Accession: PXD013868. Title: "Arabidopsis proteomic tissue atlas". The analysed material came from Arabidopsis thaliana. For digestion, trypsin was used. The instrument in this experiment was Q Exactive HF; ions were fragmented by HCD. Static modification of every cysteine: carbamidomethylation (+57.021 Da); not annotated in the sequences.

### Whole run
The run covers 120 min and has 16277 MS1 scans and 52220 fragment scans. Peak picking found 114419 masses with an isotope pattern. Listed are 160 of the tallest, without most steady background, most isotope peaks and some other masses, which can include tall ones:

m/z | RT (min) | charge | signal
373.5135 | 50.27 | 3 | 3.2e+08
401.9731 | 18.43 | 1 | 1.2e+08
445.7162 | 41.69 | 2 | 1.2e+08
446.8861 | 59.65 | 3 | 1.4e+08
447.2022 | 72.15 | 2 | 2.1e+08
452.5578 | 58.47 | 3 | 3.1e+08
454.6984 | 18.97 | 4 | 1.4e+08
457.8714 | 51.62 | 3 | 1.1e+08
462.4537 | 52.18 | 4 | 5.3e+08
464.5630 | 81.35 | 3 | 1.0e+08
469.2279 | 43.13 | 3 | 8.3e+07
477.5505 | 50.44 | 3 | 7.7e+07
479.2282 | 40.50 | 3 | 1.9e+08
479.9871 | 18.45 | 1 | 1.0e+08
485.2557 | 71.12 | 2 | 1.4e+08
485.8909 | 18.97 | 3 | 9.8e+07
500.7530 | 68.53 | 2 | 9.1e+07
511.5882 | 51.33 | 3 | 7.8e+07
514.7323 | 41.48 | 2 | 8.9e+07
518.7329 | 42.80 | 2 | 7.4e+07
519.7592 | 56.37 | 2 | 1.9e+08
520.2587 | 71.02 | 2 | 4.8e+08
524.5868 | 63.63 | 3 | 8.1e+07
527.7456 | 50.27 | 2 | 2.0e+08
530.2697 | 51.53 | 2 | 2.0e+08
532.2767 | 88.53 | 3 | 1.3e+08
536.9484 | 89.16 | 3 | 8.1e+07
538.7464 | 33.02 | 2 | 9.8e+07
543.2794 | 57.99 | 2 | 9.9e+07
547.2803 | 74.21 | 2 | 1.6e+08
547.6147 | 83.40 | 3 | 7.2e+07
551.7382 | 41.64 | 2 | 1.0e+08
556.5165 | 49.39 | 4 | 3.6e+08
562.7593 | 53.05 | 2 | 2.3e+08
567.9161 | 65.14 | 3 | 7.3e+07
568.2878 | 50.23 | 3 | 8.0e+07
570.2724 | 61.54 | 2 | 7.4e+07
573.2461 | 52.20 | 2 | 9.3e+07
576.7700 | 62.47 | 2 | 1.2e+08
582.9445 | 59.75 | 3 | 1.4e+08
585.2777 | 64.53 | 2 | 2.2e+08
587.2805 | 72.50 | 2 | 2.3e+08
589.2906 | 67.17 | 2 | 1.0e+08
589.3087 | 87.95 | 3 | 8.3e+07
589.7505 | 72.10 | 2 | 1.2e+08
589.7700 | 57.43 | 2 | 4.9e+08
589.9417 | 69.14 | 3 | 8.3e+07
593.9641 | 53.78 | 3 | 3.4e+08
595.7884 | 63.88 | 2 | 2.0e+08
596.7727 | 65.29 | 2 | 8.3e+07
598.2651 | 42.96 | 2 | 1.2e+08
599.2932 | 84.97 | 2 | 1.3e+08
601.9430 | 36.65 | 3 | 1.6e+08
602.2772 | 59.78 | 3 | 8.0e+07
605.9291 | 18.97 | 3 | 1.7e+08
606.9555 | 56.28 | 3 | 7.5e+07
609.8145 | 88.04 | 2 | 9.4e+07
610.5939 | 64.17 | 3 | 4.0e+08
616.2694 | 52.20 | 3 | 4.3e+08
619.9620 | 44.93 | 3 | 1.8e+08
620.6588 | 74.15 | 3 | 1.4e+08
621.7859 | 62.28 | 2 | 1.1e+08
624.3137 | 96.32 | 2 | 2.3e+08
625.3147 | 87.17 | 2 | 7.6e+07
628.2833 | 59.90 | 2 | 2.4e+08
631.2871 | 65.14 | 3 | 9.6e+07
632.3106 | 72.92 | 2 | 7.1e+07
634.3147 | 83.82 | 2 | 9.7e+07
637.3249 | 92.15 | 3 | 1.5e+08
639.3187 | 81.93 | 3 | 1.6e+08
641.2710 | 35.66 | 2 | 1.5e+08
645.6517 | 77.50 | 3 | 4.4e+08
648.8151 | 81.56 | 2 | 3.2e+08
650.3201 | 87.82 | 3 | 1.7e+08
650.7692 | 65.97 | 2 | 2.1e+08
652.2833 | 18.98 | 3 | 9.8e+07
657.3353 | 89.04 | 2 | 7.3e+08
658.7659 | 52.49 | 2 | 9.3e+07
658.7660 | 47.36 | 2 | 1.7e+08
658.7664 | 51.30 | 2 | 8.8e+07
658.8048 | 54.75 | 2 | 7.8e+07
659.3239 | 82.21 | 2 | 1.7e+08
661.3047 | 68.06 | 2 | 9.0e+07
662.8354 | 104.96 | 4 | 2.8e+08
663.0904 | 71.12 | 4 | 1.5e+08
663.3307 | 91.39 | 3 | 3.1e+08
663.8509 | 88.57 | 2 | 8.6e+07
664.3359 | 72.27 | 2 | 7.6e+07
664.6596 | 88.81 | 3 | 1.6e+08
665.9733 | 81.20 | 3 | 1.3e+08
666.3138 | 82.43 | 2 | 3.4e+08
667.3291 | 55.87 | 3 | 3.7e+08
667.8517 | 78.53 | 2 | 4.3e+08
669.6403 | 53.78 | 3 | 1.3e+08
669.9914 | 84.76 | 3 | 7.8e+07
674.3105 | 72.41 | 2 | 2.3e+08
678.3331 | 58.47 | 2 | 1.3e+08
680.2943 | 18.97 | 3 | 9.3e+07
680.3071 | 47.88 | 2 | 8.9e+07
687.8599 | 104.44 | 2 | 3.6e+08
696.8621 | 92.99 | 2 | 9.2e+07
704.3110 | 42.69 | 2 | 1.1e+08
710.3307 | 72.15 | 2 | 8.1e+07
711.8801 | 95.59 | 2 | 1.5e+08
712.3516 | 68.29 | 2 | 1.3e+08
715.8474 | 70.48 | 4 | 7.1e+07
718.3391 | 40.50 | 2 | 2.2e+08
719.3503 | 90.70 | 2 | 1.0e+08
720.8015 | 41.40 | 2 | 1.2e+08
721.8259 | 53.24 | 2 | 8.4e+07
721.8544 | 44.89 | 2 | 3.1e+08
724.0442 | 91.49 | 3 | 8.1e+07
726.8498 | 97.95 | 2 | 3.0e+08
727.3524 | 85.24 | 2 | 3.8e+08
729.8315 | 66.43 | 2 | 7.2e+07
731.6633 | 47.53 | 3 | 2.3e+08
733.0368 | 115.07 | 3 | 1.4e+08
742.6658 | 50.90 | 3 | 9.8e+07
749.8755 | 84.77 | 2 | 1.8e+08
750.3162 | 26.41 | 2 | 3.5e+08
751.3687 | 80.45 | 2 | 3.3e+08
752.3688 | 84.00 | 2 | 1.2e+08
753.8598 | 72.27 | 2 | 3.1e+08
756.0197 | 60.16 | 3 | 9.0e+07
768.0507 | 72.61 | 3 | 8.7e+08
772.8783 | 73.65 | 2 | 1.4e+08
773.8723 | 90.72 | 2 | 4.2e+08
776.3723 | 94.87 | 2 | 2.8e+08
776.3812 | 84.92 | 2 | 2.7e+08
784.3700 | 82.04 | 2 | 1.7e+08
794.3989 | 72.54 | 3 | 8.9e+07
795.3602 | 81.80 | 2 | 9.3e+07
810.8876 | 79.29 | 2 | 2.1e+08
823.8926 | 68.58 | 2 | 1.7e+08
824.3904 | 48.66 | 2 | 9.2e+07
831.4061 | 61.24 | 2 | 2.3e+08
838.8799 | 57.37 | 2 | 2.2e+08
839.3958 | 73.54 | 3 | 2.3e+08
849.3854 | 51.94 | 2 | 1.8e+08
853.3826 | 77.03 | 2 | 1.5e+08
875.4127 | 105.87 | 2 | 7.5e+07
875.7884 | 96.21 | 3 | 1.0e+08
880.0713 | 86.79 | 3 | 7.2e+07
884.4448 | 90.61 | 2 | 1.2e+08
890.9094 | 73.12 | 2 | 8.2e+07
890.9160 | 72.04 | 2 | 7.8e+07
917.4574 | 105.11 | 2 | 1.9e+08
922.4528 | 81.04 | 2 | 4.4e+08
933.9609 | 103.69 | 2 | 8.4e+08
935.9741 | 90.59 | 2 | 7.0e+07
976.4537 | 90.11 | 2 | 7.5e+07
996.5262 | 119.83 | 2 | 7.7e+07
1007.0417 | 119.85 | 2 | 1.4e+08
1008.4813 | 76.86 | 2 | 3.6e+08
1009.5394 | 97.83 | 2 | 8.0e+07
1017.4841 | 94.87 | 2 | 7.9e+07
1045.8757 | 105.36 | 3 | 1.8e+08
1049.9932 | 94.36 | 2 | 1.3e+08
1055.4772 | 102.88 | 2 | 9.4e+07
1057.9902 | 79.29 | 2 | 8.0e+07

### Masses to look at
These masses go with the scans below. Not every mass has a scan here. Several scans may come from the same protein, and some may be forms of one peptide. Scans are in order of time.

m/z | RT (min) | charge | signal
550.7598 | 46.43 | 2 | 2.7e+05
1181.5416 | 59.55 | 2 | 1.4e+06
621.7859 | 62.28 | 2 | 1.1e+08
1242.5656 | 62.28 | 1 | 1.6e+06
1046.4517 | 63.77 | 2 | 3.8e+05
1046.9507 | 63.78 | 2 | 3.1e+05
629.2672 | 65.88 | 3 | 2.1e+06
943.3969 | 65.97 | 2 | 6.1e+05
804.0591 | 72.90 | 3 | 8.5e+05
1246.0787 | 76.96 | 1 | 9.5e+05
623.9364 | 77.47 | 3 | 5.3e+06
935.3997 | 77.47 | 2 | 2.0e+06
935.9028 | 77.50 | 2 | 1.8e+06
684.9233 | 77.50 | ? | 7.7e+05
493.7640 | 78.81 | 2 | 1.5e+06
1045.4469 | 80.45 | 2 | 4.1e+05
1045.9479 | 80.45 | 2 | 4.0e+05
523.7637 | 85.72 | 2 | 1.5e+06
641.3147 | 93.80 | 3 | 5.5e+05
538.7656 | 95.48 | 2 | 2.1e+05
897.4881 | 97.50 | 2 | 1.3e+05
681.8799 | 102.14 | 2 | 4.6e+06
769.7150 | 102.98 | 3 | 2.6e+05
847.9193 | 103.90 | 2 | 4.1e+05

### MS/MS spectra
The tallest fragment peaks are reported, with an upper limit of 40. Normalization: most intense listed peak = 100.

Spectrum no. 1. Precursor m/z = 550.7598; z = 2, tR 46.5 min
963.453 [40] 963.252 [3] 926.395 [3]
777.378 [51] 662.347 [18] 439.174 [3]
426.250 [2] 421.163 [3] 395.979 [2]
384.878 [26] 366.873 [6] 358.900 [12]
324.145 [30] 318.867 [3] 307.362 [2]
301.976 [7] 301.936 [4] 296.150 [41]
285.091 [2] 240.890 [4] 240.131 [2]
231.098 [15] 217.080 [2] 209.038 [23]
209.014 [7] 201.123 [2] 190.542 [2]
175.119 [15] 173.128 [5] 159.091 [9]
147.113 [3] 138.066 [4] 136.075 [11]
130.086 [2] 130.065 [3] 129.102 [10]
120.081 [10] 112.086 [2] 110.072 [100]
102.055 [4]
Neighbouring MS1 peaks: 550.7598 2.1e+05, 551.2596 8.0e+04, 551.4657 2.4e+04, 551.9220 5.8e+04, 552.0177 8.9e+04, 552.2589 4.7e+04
Ions assigned: 175.119 = y1, 662.347 = y6, 777.378 = y7, 963.453 = y8, 324.145 = b2, 439.174 = b3, 926.395 = b8, 421.163 = b3-H2O, 296.150 = a2, 102.055 = imm(E), 110.072 = imm(H), 112.086 = imm(R-NH3), 159.091 = imm(W)
Likeliest peptide: HWDITSGER
Match confidence: 98%
Source protein: tRNA-dihydrouridine(47) synthase [NAD(P)(+)]-like (At4g38890, Q9T0J6)

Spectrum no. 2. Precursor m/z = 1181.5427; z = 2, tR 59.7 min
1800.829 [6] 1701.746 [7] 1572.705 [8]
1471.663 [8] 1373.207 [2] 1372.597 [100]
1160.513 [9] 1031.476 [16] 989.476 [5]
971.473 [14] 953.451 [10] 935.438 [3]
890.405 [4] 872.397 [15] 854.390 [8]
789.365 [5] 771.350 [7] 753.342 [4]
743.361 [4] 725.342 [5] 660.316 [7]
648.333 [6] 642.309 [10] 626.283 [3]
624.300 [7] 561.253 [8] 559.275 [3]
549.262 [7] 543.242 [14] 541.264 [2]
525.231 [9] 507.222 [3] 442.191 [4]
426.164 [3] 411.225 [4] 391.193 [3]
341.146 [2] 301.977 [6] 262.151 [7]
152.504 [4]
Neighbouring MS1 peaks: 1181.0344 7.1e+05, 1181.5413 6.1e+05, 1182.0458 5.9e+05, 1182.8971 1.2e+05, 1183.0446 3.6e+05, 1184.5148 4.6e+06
Ions assigned: none made
Likeliest peptide: no confident match

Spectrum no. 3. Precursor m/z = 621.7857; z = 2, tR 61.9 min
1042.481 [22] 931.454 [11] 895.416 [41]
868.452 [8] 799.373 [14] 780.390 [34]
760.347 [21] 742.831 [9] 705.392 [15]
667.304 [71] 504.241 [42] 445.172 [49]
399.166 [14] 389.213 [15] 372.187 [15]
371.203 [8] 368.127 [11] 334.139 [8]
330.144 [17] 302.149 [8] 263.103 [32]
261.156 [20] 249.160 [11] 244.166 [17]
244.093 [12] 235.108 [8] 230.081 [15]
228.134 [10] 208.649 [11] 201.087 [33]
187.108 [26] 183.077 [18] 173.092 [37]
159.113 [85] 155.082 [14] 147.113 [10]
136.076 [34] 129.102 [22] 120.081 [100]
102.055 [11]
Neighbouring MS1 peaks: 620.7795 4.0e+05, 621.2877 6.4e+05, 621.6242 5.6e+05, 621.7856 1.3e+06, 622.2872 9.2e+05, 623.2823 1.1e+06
Ions assigned: 147.113 = y1, 261.156 = y2, 389.213 = y3, 504.241 = y4, 667.304 = y5, 780.390 = y6, 895.416 = y7, 1042.481 = y8, 201.087 = b2, 129.102 = y1-H2O, 371.203 = y3-H2O, 372.187 = y3-NH3, 183.077 = b2-H2O, 330.144 = b3-H2O, 445.172 = b4-H2O, 102.055 = a1, 173.092 = a2, 235.108 = int(FD-CO), 244.093 = int(DQ), 263.103 = int(FD), 334.139 = int(AFD), 120.081 = imm(F), 136.076 = imm(Y)
Likeliest peptide: EAFDLYDQNK
Match confidence: 99%
Source protein: Probable calcium-binding protein CML26 (CML26, Q9C9U8)

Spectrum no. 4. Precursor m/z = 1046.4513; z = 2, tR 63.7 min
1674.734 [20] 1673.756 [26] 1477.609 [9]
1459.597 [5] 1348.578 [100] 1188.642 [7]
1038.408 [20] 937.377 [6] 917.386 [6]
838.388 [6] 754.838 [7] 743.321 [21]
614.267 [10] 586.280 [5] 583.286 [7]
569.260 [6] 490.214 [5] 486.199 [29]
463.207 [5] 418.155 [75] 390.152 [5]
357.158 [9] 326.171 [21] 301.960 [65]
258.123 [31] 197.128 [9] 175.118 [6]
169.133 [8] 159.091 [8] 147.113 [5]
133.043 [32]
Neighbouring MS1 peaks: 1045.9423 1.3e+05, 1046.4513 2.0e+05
Ions assigned: 175.118 = y1, 463.207 = y3, 937.377 = y7, 1038.408 = y8, 1348.578 = y11, 1477.609 = y12, 1673.756 = y14, 917.386 = y15++, 258.123 = b2, 418.155 = b3, 614.267 = b5, 743.321 = b6, 1459.597 = y12-H2O, 390.152 = a3, 586.280 = a5, 169.133 = int(PV-CO), 197.128 = int(PV), 326.171 = int(PVE), 357.158 = int(CPV), 486.199 = int(CPVE), 133.043 = imm(C(cam)), 159.091 = imm(W)
Likeliest peptide: WACPVEPNVTETEDQCR via the M+1 peak
Match confidence: 99%
Source protein: Phosphatidylinositol-3-phosphatase myotubularin-2 (MTM2, F4JWB3)

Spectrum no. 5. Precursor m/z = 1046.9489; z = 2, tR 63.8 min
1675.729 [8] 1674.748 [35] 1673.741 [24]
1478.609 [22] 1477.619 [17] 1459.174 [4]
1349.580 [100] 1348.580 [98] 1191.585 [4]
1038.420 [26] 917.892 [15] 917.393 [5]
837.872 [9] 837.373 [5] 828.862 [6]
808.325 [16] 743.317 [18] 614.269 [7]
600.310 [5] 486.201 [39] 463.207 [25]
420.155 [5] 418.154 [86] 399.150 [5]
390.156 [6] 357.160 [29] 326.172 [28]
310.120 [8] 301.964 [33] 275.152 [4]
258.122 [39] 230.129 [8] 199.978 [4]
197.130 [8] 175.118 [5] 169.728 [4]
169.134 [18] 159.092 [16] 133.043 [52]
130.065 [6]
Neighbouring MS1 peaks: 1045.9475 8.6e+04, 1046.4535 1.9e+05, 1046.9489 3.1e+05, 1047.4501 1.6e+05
Ions assigned: 175.118 = y1, 463.207 = y3, 808.325 = y6, 1038.420 = y8, 1348.580 = y11, 1477.619 = y12, 1673.741 = y14, 837.373 = y14++, 917.393 = y15++, 258.122 = b2, 418.154 = b3, 614.269 = b5, 743.317 = b6, 828.862 = y14-NH3++, 230.129 = a2, 390.156 = a3, 169.134 = int(PV-CO), 197.130 = int(PV), 326.172 = int(PVE), 357.160 = int(CPV), 486.201 = int(CPVE), 133.043 = imm(C(cam)), 159.092 = imm(W), 837.872 = y14++ M+1, 917.892 = y15++ M+1, 1349.580 = y11 M+1, 1674.748 = y14 M+1
Likeliest peptide: WACPVEPNVTETEDQCR via the M+2 peak
Match confidence: 99%
Source protein: Phosphatidylinositol-3-phosphatase myotubularin-2 (MTM2, F4JWB3)

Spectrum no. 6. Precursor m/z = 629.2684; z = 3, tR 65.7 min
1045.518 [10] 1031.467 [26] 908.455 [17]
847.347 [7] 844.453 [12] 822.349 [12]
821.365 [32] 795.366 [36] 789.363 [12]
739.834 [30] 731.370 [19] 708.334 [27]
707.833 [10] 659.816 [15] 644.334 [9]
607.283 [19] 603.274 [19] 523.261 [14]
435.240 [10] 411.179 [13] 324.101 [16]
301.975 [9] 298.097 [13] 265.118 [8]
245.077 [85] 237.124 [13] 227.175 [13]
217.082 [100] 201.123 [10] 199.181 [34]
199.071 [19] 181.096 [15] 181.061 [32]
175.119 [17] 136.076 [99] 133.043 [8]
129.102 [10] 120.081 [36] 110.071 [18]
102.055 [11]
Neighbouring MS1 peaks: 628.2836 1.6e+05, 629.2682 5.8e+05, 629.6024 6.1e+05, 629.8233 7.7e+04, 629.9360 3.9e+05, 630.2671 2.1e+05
Ions assigned: 175.119 = y1, 435.240 = y3, 607.283 = y5, 708.334 = y6, 795.366 = y7, 908.455 = y8, 1045.518 = y9, 523.261 = y9++, 603.274 = y10++, 659.816 = y11++, 739.834 = y12++, 821.365 = y13++, 245.077 = b2, 644.334 = y6-CH4SO, 731.370 = y7-CH4SO, 844.453 = y8-CH4SO, 707.833 = y12-CH4SO++, 789.363 = y13-CH4SO++, 847.347 = b14-H2O++, 217.082 = a2, 201.123 = int(LS), 298.097 = int(CH), 324.101 = int(YC), 411.179 = int(LCH), 102.055 = imm(E), 110.071 = imm(H), 133.043 = imm(C(cam)), 136.076 = imm(Y)
Likeliest peptide: DEYCLCHLSTGDM(ox)LR
Match confidence: 99%
Source protein: Adenylate kinase 4 (ADK1, O82514)

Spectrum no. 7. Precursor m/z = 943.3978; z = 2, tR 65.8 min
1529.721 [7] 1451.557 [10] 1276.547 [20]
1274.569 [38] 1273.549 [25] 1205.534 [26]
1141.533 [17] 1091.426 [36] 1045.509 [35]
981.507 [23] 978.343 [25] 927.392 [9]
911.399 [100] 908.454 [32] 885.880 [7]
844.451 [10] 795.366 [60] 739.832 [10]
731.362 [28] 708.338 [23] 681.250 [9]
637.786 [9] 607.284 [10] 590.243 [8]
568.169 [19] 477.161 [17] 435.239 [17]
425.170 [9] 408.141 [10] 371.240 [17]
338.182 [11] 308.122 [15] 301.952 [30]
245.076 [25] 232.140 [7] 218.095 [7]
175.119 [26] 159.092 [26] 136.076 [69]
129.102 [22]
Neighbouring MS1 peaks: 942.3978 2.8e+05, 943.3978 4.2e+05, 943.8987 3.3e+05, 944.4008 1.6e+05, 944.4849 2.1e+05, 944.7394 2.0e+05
Same neutral mass as scan 6, at another charge and at about the same time. Recurring here: scan 6's y1, y3, y5, y6, y7, y8, y9 and y12++.
Ions assigned: 175.119 = y1, 435.239 = y3, 607.284 = y5, 708.338 = y6, 795.366 = y7, 908.454 = y8, 1045.509 = y9, 1205.534 = y10, 739.832 = y12++, 885.880 = y14++, 245.076 = b2, 408.141 = b3, 568.169 = b4, 681.250 = b5, 978.343 = b7, 1091.426 = b8, 1451.557 = b12, 371.240 = y3-CH4SO, 731.362 = y7-CH4SO, 844.451 = y8-CH4SO, 981.507 = y9-CH4SO, 911.399 = p-CH4SO++, 338.182 = int(HLS), 136.076 = imm(Y)
Likeliest peptide: DEYCLCHLSTGDM(ox)LR
Match confidence: 99%
Source protein: Adenylate kinase 4 (ADK1, O82514)

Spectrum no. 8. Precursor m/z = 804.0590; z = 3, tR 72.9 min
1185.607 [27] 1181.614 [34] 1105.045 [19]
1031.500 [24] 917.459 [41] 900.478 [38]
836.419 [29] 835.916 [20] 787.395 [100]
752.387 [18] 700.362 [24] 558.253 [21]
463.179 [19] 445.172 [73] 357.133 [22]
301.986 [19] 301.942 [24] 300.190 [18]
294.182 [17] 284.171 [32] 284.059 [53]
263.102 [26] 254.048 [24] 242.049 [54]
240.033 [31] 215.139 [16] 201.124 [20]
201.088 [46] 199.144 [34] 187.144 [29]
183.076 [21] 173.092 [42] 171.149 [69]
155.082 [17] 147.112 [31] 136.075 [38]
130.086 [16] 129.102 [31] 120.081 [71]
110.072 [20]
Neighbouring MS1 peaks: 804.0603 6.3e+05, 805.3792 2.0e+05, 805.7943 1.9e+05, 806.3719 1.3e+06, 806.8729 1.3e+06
Ions assigned: 147.112 = y1, 284.171 = y2, 700.362 = y6, 787.395 = y7, 900.478 = y8, 1185.607 = y11, 835.916 = y15++, 917.459 = y16++, 1031.500 = y18++, 1105.045 = y19++, 201.088 = b2, 463.179 = b4, 129.102 = y1-H2O, 130.086 = y1-NH3, 183.076 = b2-H2O, 445.172 = b4-H2O, 558.253 = b5-H2O, 173.092 = a2, 201.124 = int(IS), 263.102 = int(FD), 110.072 = imm(H), 120.081 = imm(F), 136.075 = imm(Y), 836.419 = y15++ M+1
Likeliest peptide: EAFDLYDQNKN(deam)GLISSSEIHK via the M+1 peak
Match confidence: 90%
Source protein: Probable calcium-binding protein CML26 (CML26, Q9C9U8)

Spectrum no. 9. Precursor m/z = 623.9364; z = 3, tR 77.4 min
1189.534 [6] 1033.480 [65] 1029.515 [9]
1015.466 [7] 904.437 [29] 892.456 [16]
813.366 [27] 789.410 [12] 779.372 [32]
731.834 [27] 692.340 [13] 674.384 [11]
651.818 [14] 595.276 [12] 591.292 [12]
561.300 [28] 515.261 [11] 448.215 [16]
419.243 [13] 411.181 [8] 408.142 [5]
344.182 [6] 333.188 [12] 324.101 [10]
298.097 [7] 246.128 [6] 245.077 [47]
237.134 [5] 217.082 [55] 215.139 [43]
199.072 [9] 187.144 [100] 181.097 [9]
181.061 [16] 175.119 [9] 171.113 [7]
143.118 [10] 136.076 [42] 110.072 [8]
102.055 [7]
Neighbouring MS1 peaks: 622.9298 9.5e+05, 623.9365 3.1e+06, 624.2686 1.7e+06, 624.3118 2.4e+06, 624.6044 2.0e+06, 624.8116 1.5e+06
Relative to scan 7, the neutral mass is about 15.99 Da lighter. The peaks in common include scan 7's b2, b3 and y1. Shifted by that mass: scan 7's y3 to 419.243, y5 to 591.292, y6 to 692.340, y7 to 779.372, y8 to 892.456.
Ions assigned: 175.119 = y1, 419.243 = y3, 591.292 = y5, 692.340 = y6, 779.372 = y7, 892.456 = y8, 1029.515 = y9, 515.261 = y9++, 595.276 = y10++, 651.818 = y11++, 731.834 = y12++, 813.366 = y13++, 245.077 = b2, 408.142 = b3, 217.082 = a2, 298.097 = int(CH), 324.101 = int(YC), 411.181 = int(LCH), 102.055 = imm(E), 110.072 = imm(H), 136.076 = imm(Y)
Likeliest peptide: DEYCLCHLSTGDMLR
Match confidence: 99%
Source protein: Adenylate kinase 4 (ADK1, O82514)
Likely also present: TLEDDIIDSAR [z=2] - 215.139 = b2, 333.188 = y3, 344.182 = b3, 448.215 = y4, 561.300 = y5, 674.384 = y6, 789.410 = y7, 904.437 = y8, 1033.480 = y9

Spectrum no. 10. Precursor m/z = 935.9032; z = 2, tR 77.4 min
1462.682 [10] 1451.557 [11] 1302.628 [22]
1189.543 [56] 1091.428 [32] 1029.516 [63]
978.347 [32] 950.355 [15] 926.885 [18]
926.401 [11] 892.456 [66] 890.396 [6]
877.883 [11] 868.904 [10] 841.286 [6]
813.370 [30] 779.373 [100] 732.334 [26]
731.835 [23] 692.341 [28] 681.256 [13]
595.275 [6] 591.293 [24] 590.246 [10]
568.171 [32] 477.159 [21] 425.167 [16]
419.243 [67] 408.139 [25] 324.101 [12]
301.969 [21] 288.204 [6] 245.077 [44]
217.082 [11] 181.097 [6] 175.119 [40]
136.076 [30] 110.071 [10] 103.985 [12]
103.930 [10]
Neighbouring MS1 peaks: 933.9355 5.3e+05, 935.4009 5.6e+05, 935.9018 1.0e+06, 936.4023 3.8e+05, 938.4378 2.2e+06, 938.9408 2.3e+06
Ions assigned: 175.119 = y1, 288.204 = y2, 419.243 = y3, 591.293 = y5, 692.341 = y6, 779.373 = y7, 892.456 = y8, 1029.516 = y9, 1189.543 = y10, 595.275 = y10++, 1302.628 = y11, 731.835 = y12++, 813.370 = y13++, 877.883 = y14++, 245.077 = b2, 408.139 = b3, 568.171 = b4, 681.256 = b5, 841.286 = b6, 978.347 = b7, 1091.428 = b8, 1451.557 = b12, 217.082 = a2, 950.355 = a7, 926.401 = p-H2O++, 926.885 = p-NH3++, 324.101 = int(YC), 110.071 = imm(H), 136.076 = imm(Y), 732.334 = y12++ M+1
Likeliest peptide: DEYCLCHLSTGDMLR via the M+1 peak
Match confidence: 99%
Source protein: Adenylate kinase 4 (ADK1, O82514)

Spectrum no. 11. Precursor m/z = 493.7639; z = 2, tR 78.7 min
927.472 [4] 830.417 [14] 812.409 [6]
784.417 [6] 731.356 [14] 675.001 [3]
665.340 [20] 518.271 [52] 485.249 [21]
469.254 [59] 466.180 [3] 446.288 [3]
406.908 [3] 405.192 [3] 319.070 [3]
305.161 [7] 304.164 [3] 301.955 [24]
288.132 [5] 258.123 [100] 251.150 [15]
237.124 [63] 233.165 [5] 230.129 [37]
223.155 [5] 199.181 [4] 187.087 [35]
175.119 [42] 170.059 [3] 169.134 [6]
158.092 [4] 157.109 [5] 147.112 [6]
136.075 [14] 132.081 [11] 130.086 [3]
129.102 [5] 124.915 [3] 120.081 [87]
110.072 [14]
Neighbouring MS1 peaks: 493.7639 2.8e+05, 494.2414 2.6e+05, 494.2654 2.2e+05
Ions assigned: 175.119 = y1, 469.254 = y3, 731.356 = y5, 830.417 = y6, 518.271 = b4, 665.340 = b5, 812.409 = b6, 157.109 = y1-H2O, 158.092 = y1-NH3, 305.161 = y2-NH3, 784.417 = a6, 485.249 = p-NH3++, 120.081 = imm(F)
Likeliest peptide: RVFDFFR
Match confidence: 99%
Source protein: NADH dehydrogenase [ubiquinone] 1 alpha subcomplex subunit 6 (At3g12260, Q9LHI0)

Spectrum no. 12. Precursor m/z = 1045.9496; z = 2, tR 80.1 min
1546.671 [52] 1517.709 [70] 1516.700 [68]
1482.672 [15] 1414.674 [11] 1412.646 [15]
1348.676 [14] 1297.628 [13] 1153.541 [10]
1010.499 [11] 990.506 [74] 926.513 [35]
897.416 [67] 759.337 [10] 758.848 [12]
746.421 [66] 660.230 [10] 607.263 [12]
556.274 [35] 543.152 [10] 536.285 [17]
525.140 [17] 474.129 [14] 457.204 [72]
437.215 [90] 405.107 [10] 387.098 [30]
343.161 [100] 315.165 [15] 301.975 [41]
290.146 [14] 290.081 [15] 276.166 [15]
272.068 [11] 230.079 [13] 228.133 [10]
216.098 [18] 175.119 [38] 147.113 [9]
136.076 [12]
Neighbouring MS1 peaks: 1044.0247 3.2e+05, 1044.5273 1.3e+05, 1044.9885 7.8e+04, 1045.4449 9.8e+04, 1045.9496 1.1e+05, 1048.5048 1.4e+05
Ions assigned: 175.119 = y1, 290.146 = y2, 437.215 = y3, 536.285 = y4, 746.421 = y6, 990.506 = y8, 1297.628 = y11, 1412.646 = y12, 290.081 = b2, 405.107 = b3, 926.513 = y8-CH4SO, 272.068 = b2-H2O, 387.098 = b3-H2O, 474.129 = b4-H2O, 660.230 = b6-H2O, 136.076 = imm(Y)
Likeliest peptide: ECDSSVDGSYPM(ox)PLVFDR via the M+1 peak
Match confidence: 98%
Source protein: Protein DGS1, mitochondrial (DGS1, Q8GUK1)

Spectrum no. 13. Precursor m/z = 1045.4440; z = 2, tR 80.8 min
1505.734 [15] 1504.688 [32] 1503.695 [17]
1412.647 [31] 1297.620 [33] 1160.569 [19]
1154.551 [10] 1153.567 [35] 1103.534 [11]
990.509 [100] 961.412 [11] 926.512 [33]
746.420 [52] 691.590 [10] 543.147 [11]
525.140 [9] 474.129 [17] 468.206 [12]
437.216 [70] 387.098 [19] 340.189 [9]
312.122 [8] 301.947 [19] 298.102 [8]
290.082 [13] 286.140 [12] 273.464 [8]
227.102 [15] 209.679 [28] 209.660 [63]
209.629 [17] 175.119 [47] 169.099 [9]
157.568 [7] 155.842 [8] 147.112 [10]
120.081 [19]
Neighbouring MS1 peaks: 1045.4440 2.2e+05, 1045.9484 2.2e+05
Ions assigned: 175.119 = y1, 437.216 = y3, 746.420 = y6, 990.509 = y8, 1153.567 = y9, 1297.620 = y11, 1412.647 = y12, 290.082 = b2, 926.512 = y8-CH4SO, 387.098 = b3-H2O, 474.129 = b4-H2O, 120.081 = imm(F)
Likeliest peptide: ECDSSVDGSYPM(ox)PLVFDR
Match confidence: 90%
Source protein: Protein DGS1, mitochondrial (DGS1, Q8GUK1)

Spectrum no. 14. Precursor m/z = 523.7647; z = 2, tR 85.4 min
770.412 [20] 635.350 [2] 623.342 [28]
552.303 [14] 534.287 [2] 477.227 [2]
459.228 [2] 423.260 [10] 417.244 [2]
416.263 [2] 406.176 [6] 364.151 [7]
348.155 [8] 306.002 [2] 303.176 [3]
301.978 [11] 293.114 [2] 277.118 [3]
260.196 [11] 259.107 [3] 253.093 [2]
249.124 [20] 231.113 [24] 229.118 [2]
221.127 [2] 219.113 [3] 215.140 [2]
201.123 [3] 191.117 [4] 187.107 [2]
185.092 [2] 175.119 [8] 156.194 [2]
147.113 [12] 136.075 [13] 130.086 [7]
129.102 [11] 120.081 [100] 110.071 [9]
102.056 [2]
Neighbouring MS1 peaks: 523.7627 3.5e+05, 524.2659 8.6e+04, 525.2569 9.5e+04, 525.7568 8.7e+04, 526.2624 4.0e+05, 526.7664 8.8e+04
Ions assigned: 147.113 = y1, 260.196 = y2, 423.260 = y3, 552.303 = y4, 623.342 = y5, 770.412 = y6, 277.118 = b2, 129.102 = y1-H2O, 130.086 = y1-NH3, 534.287 = y4-H2O, 259.107 = b2-H2O, 406.176 = b3-H2O, 102.056 = a1, 249.124 = a2, 191.117 = int(FA-CO), 219.113 = int(FA), 293.114 = int(EY), 348.155 = int(FAE), 364.151 = int(AEY), 120.081 = imm(F), 136.075 = imm(Y)
Likeliest peptide: EFFAEYLK
Match confidence: 99%
Source protein: General transcription and DNA repair factor IIH helicase/translocase subunit XPB1 (XPB1, Q38861) (or a close relative)

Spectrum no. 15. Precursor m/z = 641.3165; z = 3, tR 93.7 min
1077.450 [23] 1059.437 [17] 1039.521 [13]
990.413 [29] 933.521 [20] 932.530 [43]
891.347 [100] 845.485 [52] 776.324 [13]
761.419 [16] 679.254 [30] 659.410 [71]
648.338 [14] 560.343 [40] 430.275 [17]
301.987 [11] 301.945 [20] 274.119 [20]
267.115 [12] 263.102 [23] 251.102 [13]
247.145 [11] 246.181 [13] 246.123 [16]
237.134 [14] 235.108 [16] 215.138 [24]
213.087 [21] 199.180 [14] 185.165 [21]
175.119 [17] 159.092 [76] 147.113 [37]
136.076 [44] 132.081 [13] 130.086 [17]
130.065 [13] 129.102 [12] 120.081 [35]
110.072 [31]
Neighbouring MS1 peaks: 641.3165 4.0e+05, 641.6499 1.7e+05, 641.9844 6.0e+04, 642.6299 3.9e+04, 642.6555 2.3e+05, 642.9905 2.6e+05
Ions assigned: 147.113 = y1, 246.181 = y2, 560.343 = y5, 659.410 = y6, 845.485 = y7, 932.530 = y8, 776.324 = b6, 891.347 = b7, 990.413 = b8, 1077.450 = b9, 129.102 = y1-H2O, 130.086 = y1-NH3, 215.138 = y4-NH3++, 1059.437 = b9-H2O, 251.102 = a2, 213.087 = int(PD), 246.123 = int(SW-CO), 274.119 = int(SW), 136.076 = imm(Y), 159.092 = imm(W)
Likeliest peptide: DYRDEPDVSWVNSLVK
Match confidence: 99%
Source protein: Zinc finger CCCH domain-containing protein 47 (At3g55980, Q93ZS9)

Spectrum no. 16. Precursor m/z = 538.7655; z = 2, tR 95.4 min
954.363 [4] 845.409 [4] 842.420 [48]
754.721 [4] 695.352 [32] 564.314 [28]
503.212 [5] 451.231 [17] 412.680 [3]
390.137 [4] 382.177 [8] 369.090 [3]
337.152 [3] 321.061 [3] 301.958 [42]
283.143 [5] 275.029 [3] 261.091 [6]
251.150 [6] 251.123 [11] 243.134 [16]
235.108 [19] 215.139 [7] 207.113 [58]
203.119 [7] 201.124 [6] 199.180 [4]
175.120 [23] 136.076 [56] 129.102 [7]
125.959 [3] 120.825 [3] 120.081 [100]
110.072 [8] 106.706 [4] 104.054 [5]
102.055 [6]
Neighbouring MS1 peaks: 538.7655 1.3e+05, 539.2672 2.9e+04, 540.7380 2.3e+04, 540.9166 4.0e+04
Ions assigned: 175.120 = y1, 451.231 = y3, 564.314 = y4, 695.352 = y5, 842.420 = y6, 235.108 = b2, 382.177 = b3, 207.113 = a2, 102.055 = imm(E), 104.054 = imm(M), 120.081 = imm(F), 136.076 = imm(Y)
Likeliest peptide: AYFMIFER
Match confidence: 99%
Source protein: Protein DGS1, mitochondrial (DGS1, Q8GUK1)

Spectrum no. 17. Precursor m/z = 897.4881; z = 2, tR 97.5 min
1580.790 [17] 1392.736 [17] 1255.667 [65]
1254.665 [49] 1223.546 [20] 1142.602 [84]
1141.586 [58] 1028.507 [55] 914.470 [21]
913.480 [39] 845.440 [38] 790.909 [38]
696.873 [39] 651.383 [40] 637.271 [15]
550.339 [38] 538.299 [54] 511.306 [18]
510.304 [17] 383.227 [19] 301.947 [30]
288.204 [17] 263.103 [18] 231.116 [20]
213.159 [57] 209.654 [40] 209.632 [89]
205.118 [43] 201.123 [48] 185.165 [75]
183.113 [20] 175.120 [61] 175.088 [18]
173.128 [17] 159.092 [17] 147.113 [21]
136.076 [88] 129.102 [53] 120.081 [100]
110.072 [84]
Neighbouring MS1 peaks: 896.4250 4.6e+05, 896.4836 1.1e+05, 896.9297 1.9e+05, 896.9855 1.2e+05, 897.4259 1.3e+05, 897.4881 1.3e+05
Ions assigned: 175.120 = y1, 288.204 = y2, 550.339 = y4, 913.480 = y7, 1028.507 = y8, 1141.586 = y9, 1254.665 = y10, 213.159 = b2, 538.299 = b5, 651.383 = b6, 383.227 = b4-H2O, 185.165 = a2, 510.304 = a5, 173.128 = int(IS-CO), 183.113 = int(IS-H2O), 201.123 = int(IS), 110.072 = imm(H), 136.076 = imm(Y), 511.306 = a5 M+1, 1255.667 = y10 M+1
Likeliest peptide: VISTHLLDEYAYVLR via the M+2 peak
Match confidence: 99%
Source protein: tRNA (guanine-N(7)-)-methyltransferase (At5g24840, Q8GXB7)

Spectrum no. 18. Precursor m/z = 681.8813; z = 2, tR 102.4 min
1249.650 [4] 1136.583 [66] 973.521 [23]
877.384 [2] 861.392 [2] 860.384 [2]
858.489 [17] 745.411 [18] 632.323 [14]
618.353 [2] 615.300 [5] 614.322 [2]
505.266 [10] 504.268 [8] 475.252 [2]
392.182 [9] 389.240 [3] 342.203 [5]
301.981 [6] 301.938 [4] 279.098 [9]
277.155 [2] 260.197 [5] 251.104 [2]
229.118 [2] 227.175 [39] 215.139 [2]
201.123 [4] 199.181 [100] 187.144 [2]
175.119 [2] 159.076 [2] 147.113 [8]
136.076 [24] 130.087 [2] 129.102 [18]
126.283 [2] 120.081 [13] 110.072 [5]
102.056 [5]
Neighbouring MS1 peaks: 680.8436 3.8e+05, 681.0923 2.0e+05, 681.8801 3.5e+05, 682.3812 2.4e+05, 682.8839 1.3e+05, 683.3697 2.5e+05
Ions assigned: 147.113 = y1, 260.197 = y2, 389.240 = y3, 504.268 = y4, 632.323 = y5, 745.411 = y6, 858.489 = y7, 973.521 = y8, 1136.583 = y9, 227.175 = b2, 505.266 = b4, 618.353 = b5, 129.102 = y1-H2O, 130.087 = y1-NH3, 615.300 = y5-NH3, 199.181 = a2, 201.123 = int(DL-CO), 229.118 = int(DL), 251.104 = int(YD-CO), 277.155 = int(IY), 279.098 = int(YD), 342.203 = int(DLL), 392.182 = int(IYD), 102.056 = imm(E), 136.076 = imm(Y)
Likeliest peptide: LIYDLLQDELK
Match confidence: 99%
Source protein: SufE-like protein 1, chloroplastic/mitochondrial (SUFE1, Q84W65)

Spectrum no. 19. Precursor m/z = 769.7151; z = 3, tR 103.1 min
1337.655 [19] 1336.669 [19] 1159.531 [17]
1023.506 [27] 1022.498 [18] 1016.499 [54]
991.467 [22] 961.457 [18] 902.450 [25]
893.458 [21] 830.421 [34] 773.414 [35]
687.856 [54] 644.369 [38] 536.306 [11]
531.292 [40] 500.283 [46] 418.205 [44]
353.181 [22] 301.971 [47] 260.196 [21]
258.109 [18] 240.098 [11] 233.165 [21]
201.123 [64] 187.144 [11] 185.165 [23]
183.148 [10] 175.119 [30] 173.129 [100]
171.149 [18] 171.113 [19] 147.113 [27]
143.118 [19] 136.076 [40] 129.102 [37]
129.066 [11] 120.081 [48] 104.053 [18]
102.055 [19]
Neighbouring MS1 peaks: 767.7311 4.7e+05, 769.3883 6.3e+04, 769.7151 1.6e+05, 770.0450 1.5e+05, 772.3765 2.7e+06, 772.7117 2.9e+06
Ions assigned: 175.119 = y1, 418.205 = y3, 531.292 = y4, 644.369 = y5, 773.414 = y6, 902.450 = y7, 1016.499 = y8, 830.421 = b8, 961.457 = b9, 1159.531 = b11-H2O, 102.055 = imm(E), 104.053 = imm(M)
Likeliest peptide: KVDELSSAMESLNEELLNER via the M+1 peak
Match confidence: 90%
Source protein: Phosphatidylinositol-3-phosphatase myotubularin-2 (MTM2, F4JWB3)

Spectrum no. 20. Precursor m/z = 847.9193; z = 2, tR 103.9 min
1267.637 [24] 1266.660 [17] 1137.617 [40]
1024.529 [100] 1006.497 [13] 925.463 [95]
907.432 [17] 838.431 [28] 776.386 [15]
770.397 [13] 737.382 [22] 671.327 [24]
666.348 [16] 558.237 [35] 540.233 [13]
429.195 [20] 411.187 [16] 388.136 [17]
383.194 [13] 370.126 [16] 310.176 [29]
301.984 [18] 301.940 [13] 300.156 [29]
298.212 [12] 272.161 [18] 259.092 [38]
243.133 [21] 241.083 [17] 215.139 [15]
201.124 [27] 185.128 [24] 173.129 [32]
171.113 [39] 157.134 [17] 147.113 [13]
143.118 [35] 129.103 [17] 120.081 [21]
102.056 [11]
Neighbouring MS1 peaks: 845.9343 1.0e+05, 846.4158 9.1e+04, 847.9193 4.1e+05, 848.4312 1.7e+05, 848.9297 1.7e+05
Ions assigned: 147.113 = y1, 310.176 = y2, 666.348 = y5, 737.382 = y6, 838.431 = y7, 925.463 = y8, 1024.529 = y9, 1137.617 = y10, 1266.660 = y11, 171.113 = b2, 300.156 = b3, 429.195 = b4, 558.237 = b5, 671.327 = b6, 770.397 = b7, 129.103 = y1-H2O, 411.187 = b4-H2O, 540.233 = b5-H2O, 143.118 = a2, 272.161 = a3, 215.139 = int(LE-CO), 241.083 = int(EE-H2O), 243.133 = int(LE), 259.092 = int(EE), 370.126 = int(EEE-H2O), 388.136 = int(EEE), 102.056 = imm(E)
Likeliest peptide: GLEEEIVSTANEIYK
Match confidence: 90%
Source protein: Kinesin-like protein KIN-5D (KIN5D, Q9LZU5)

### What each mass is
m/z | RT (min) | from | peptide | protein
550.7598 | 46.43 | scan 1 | HWDITSGER | At4g38890
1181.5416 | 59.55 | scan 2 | unknown | -
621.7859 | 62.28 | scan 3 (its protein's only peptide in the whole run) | EAFDLYDQNK | CML26 (rests on one peptide)
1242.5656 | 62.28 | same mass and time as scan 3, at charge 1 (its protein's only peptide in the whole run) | EAFDLYDQNK | CML26 (rests on one peptide)
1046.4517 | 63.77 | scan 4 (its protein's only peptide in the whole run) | WACPVEPNVTETEDQCR via the M+1 peak | MTM2 (rests on one peptide)
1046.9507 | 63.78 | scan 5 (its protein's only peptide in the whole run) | WACPVEPNVTETEDQCR via the M+2 peak | MTM2 (rests on one peptide)
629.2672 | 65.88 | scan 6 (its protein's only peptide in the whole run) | DEYCLCHLSTGDM(ox)LR | ADK1 (rests on one peptide)
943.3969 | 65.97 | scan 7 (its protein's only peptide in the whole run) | DEYCLCHLSTGDM(ox)LR | ADK1 (rests on one peptide)
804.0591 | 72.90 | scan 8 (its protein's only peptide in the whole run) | EAFDLYDQNKN(deam)GLISSSEIHK via the M+1 peak | CML26 (rests on one peptide)
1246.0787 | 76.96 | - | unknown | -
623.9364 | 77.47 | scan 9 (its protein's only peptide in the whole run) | DEYCLCHLSTGDMLR | ADK1 (rests on one peptide)
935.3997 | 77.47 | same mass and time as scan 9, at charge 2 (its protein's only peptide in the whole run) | DEYCLCHLSTGDMLR | ADK1 (rests on one peptide)
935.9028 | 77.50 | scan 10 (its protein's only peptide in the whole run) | DEYCLCHLSTGDMLR via the M+1 peak | ADK1 (rests on one peptide)
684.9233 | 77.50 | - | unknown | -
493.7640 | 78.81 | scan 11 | RVFDFFR | At3g12260
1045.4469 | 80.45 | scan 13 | ECDSSVDGSYPM(ox)PLVFDR | DGS1
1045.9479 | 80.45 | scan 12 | ECDSSVDGSYPM(ox)PLVFDR via the M+1 peak | DGS1
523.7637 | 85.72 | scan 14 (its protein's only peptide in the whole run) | EFFAEYLK | XPB1 (or a close relative) (rests on one peptide)
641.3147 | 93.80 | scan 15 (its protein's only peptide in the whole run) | DYRDEPDVSWVNSLVK | At3g55980 (rests on one peptide)
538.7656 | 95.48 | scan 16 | AYFMIFER | DGS1
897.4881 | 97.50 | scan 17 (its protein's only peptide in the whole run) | VISTHLLDEYAYVLR via the M+2 peak | At5g24840 (rests on one peptide)
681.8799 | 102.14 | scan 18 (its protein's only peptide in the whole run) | LIYDLLQDELK | SUFE1 (rests on one peptide)
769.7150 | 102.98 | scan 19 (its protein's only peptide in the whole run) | KVDELSSAMESLNEELLNER via the M+1 peak | MTM2 (rests on one peptide)
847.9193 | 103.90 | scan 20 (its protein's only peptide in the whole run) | GLEEEIVSTANEIYK | KIN5D (rests on one peptide)

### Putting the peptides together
- Scans 3 and 8: 2 peptides of Probable calcium-binding protein CML26 (CML26, Q9C9U8). These scans cover residues 92-112 of its 163 residues.
- Scans 4, 5 and 19: 2 peptides of Phosphatidylinositol-3-phosphatase myotubularin-2 (MTM2, F4JWB3). These scans cover residues 650-666 and 685-704 of its 833 residues.
- Scans 12, 13 and 16: 2 peptides of Protein DGS1, mitochondrial (DGS1, Q8GUK1). These scans cover residues 127-134 and 234-251 of its 602 residues.